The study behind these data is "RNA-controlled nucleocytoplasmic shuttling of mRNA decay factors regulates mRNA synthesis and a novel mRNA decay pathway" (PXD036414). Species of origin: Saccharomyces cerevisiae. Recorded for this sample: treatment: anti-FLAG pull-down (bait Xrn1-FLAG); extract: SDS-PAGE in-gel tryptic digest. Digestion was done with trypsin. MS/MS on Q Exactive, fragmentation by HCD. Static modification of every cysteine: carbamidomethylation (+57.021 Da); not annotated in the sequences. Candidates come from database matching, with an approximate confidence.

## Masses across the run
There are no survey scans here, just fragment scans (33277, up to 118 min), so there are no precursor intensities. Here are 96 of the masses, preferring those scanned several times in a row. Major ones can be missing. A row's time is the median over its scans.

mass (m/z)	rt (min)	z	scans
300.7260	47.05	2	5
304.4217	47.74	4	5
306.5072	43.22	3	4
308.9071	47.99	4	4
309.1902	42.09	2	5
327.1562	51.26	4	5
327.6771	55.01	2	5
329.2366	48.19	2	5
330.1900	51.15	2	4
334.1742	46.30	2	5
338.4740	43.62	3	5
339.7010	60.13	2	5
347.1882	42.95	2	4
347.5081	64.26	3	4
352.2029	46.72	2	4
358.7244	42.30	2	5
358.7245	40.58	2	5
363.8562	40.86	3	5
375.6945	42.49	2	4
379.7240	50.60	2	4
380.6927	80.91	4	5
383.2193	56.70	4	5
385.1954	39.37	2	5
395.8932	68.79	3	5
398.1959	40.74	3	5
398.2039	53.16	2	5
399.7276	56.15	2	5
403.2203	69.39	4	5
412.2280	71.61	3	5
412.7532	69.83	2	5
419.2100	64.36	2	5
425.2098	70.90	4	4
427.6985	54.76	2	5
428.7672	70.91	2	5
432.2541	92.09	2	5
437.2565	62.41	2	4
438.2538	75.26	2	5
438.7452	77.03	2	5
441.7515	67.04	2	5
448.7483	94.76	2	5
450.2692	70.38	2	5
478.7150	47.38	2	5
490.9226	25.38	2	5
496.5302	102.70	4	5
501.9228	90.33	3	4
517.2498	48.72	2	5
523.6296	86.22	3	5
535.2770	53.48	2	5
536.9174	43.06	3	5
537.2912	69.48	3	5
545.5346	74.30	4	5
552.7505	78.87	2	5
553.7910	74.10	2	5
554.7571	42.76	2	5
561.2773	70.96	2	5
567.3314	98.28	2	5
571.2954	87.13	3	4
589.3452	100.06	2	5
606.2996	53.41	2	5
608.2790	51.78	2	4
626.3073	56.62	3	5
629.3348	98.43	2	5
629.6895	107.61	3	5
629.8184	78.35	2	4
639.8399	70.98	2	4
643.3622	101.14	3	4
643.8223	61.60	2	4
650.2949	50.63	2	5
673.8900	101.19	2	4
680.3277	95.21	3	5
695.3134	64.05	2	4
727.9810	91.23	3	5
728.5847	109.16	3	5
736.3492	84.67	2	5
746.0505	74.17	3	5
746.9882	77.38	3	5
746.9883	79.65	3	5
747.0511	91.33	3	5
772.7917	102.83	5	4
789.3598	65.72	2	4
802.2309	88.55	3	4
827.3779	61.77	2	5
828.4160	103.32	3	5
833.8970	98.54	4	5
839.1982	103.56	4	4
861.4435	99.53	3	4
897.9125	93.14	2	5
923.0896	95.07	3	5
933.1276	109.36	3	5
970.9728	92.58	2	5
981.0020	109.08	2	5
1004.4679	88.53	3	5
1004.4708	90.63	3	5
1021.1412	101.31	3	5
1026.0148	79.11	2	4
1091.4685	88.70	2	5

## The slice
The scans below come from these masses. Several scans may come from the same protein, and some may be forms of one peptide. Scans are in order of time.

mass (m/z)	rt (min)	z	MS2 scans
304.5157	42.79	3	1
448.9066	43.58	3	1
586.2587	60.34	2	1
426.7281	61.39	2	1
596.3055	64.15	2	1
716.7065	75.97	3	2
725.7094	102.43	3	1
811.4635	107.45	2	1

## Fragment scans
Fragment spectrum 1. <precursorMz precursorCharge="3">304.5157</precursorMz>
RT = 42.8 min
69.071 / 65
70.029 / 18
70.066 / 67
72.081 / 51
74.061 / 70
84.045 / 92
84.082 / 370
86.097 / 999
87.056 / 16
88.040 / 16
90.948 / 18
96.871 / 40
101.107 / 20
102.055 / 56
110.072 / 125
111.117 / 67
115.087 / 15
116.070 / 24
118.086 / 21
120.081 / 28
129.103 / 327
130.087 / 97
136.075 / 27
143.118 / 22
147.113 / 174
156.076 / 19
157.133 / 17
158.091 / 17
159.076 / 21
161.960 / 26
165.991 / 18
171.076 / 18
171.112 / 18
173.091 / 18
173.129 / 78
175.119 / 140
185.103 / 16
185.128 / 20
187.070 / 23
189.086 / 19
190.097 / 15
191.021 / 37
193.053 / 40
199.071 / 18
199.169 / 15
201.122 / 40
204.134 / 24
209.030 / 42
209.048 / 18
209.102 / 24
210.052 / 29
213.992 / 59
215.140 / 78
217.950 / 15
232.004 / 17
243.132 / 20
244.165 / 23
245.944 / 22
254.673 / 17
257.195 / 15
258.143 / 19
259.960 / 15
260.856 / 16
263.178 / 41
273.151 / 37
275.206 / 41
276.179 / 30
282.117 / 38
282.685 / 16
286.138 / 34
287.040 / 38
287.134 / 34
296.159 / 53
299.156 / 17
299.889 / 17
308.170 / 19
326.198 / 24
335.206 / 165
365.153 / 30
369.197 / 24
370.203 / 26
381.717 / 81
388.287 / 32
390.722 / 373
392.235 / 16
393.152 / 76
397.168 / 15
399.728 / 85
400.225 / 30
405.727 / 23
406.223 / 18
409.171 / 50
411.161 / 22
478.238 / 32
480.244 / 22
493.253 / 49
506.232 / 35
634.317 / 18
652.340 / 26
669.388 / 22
Fragment ions: y1^2 74.061 | Imm-E-H2O 84.045 | Imm-K-NH3 84.082 | Imm-L/I 86.097 | Imm-K 101.107 | Imm-E 102.055 | Imm-H 110.072 | y1-H2O 129.103 | y1-NH3 130.087 | y1 147.113 | a2 215.140 | b2 243.132 | y2-H2O 257.195 | y4^2 263.178 | y2 275.206 | internal SGH 282.117 | internal GHI 308.170 | y6-H2O^2 326.198 | y6^2 335.206 | y3 388.287 | y7-H2O^2 390.722 | y7^2 399.728 | internal ESGH 411.161 | b5-H2O 506.232
Interpretation: IESGHIKK
Estimated probability: 98%
Also possible: none found

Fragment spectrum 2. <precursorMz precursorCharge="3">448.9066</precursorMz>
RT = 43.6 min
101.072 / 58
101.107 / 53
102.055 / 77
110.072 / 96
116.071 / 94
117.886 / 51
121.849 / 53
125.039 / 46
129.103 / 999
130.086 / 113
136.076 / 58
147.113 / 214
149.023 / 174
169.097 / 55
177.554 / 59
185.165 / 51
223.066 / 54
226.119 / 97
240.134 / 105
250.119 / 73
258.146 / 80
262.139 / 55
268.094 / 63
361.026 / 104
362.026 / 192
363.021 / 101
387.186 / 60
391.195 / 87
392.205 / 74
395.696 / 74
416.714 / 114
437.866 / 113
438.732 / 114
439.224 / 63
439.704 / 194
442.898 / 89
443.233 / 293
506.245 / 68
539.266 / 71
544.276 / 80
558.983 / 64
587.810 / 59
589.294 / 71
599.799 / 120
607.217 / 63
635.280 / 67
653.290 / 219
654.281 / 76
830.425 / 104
Fragment ions: Imm-Q 101.072 | a1 101.107 | Imm-E 102.055 | y1-H2O 129.103 | y1-NH3 130.086 | y1 147.113 | b2-H2O 240.134 | b2 258.146 | b3 387.186 | prec-H2O^3 442.898 | prec-NH3^3 443.233 | y4 506.245 | b10^2 599.799 | y7 830.425
Interpretation: KEEKPVQTEEK
Estimated probability: 98%
Also possible: none found

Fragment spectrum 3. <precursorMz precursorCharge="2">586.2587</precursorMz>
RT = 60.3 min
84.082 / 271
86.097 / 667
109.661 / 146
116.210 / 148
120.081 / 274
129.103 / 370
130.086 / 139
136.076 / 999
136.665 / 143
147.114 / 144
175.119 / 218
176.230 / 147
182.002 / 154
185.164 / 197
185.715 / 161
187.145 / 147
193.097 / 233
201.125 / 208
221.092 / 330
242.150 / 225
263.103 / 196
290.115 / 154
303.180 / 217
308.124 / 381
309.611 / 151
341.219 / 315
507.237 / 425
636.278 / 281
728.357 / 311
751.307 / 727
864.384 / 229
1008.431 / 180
Fragment ions: Imm-L/I 86.097 | Imm-Y 136.076 | y1 175.119 | a2 193.097 | internal SL 201.125 | b2 221.092 | b3-H2O 290.115 | b3 308.124 | y4 507.237 | y5 636.278 | y6 751.307 | y7 864.384 | y9 1008.431
Interpretation: YGSLDETCAR
Estimated probability: 99%
Also possible: none found

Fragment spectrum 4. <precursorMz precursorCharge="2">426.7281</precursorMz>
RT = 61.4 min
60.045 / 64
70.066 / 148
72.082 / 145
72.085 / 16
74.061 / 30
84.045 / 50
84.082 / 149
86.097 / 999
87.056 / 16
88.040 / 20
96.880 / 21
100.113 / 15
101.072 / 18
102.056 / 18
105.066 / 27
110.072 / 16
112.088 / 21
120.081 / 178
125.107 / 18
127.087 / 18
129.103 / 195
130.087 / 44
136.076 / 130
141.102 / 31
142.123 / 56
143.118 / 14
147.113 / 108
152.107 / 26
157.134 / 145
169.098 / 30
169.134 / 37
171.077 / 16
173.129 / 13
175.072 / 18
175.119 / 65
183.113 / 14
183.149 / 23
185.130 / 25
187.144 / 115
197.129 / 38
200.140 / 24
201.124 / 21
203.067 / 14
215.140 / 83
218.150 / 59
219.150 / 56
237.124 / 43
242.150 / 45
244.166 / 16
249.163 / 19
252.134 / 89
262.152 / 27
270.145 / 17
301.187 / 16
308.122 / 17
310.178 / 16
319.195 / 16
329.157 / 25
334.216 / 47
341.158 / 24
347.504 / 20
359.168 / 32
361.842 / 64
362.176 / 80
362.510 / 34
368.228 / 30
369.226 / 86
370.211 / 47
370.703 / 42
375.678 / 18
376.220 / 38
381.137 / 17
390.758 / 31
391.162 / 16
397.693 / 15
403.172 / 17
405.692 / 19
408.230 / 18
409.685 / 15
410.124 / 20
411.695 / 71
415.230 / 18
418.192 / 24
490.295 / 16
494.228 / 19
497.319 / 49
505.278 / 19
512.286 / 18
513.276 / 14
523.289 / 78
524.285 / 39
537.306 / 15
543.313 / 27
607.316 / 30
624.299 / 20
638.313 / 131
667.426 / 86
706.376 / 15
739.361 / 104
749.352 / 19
Fragment ions: Imm-T 74.061 | Imm-K-NH3 84.082 | Imm-L/I 86.097 | Imm-D 88.040 | Imm-F 120.081 | y1-H2O 129.103 | y1-NH3 130.087 | y1 147.113 | a2 187.144 | b2-H2O 197.129 | y2-H2O 200.140 | y2-NH3 201.124 | b2 215.140 | y2 218.150 | y5^2 262.152 | y3-H2O 301.187 | y3 319.195 | y4 376.220 | y5-H2O 505.278 | y5 523.289 | y6 638.313 | y7 739.361
Interpretation: LTDFGTAK
Estimated probability: 99%
Also possible: none found

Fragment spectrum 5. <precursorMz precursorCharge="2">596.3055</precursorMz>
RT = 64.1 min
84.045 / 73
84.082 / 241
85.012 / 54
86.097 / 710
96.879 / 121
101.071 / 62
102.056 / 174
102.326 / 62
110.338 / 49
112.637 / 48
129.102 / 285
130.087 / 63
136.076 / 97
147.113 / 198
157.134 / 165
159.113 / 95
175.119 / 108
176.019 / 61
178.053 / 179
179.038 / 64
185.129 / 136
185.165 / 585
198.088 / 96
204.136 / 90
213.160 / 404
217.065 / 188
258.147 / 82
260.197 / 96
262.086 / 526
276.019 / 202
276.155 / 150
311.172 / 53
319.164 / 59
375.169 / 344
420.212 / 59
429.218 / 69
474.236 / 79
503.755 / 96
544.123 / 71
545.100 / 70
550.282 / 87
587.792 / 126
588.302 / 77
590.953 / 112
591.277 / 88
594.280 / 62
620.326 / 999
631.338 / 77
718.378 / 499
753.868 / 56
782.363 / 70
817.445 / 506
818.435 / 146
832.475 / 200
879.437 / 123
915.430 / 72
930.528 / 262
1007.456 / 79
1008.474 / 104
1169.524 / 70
Fragment ions: Imm-E-H2O 84.045 | Imm-K-NH3 84.082 | Imm-L/I 86.097 | Imm-Q 101.071 | Imm-E 102.056 | y1-H2O 129.102 | y1-NH3 130.087 | y1 147.113 | b2-CH4SO 198.088 | y2 260.197 | b2 262.086 | b3-CH4SO 311.172 | b3 375.169 | b4 474.236 | prec-NH3^2 587.792 | y5 631.338 | y6 718.378 | y7 817.445 | y8 930.528
Interpretation: M(+15.99)NLVSNEQIK
Estimated probability: 99%
Also possible: none found

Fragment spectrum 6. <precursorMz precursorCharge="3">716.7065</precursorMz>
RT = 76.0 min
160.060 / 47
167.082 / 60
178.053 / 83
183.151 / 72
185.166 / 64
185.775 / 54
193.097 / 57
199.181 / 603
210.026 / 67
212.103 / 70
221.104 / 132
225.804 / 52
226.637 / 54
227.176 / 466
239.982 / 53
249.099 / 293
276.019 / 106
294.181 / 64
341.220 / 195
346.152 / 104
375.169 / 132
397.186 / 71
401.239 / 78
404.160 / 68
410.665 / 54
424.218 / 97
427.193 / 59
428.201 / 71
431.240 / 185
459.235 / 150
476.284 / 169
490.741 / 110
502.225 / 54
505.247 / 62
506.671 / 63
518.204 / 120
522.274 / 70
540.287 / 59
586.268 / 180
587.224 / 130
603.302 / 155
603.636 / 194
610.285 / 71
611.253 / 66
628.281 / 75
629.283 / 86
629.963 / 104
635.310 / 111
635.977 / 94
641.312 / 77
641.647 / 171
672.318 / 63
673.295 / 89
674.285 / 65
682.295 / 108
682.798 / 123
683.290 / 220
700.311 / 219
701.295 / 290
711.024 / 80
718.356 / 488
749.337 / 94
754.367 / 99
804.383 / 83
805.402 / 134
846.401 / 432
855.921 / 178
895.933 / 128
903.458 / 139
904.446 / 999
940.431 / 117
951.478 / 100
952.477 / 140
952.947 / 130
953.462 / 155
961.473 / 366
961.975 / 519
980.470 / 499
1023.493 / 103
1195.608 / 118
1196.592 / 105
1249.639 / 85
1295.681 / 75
Fragment ions: a2 199.181 | b2 227.176 | b3 341.220 | internal NPTN 427.193 | y4 476.284 | y8^2 490.741 | y16^3 603.302 | y16^3 M+1 603.636 | y17^3 641.312 | y17^3 M+1 641.647 | prec-NH3^3 711.024 | y6 754.367 | y14^2 805.402 | y15^2 855.921 | y16-NH3^2 895.933 | y16^2 904.446 | y17-NH3^2 952.947 | y17^2 961.473 | y17^2 M+1 961.975 | y8 980.470 | y10 1195.608
Interpretation: LLNPTNNSVSKPEYDLSTR
Estimated probability: 90%
Also possible: none found

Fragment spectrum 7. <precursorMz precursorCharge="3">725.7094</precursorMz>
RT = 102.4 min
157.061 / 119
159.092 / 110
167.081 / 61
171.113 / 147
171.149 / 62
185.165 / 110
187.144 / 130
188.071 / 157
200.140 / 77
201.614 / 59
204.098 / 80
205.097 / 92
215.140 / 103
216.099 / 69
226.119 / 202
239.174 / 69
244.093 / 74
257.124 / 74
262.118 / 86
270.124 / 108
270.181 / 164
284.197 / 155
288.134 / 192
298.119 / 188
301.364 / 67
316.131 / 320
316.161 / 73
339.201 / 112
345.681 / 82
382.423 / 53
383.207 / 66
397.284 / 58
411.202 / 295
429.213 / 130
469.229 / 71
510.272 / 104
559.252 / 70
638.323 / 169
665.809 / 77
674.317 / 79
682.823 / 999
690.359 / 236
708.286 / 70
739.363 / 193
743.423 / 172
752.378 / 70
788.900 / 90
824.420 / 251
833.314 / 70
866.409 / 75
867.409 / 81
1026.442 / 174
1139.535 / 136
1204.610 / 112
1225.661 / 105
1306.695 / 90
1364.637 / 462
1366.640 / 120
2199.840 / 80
Fragment ions: Imm-W 159.092 | internal VA 171.113 | internal PQ 226.119 | internal VAV 270.181 | internal LVA 284.197 | a2 288.134 | b2-H2O 298.119 | b2 316.131 | internal LPQ 339.201 | b3-H2O 411.202 | b3 429.213 | b4-H2O 510.272 | y6 638.323 | y12-NH3^2 674.317 | y12^2 682.823 | y13^2 739.363 | y7 752.378 | y14^2 788.900 | y15^2 824.420 | y8 866.409 | y8 M+1 867.409 | y9 1026.442 | y10 1139.535 | y12 1364.637
Interpretation: EWLVAVLPQICNNPAGHEK
Estimated probability: 99%
Also possible: none found

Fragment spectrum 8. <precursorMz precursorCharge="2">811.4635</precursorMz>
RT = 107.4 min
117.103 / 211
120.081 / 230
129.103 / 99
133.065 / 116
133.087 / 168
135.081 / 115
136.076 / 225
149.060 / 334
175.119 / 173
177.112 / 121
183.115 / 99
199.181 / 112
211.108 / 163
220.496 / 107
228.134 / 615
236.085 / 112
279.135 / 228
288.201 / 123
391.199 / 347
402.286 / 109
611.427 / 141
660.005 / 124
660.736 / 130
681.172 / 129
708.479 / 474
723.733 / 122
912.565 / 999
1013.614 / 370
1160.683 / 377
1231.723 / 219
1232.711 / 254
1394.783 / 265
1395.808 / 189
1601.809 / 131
Fragment ions: Imm-F 120.081 | Imm-Y 136.076 | y1 175.119 | b2-NH3 211.108 | b2 228.134 | y2 288.201 | b3 391.199 | y5 611.427 | y8 912.565 | y9 1013.614 | y10 1160.683 | y11 1231.723 | y12 1394.783
Interpretation: VQYAFTPGFPLIIR
Estimated probability: 99%
Also possible: none found

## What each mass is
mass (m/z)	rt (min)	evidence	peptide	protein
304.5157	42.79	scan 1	IESGHIKK	SUP35
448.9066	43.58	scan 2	KEEKPVQTEEK	SUP35
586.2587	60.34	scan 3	YGSLDETCAR	PKH2
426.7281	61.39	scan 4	LTDFGTAK	PKH2 (or a close relative)
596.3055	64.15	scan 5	M(+15.99)NLVSNEQIK	RNT1
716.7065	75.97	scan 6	LLNPTNNSVSKPEYDLSTR	PKH2
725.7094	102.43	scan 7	EWLVAVLPQICNNPAGHEK	KAP122
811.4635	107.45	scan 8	VQYAFTPGFPLIIR	PKH2

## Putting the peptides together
- Scans 1 and 2: 2 peptides of Eukaryotic peptide chain release factor GTP-binding subunit (SUP35, P05453). These scans cover residues 195-205 and 509-516 of its 685 residues.
- Scans 3, 4, 6 and 8: 4 peptides of Serine/threonine-protein kinase PKH2 (PKH2, Q12236). These scans cover residues 272-281, 319-345 and 404-417 of its 1081 residues. 1 of the peptides could also come from a close relative.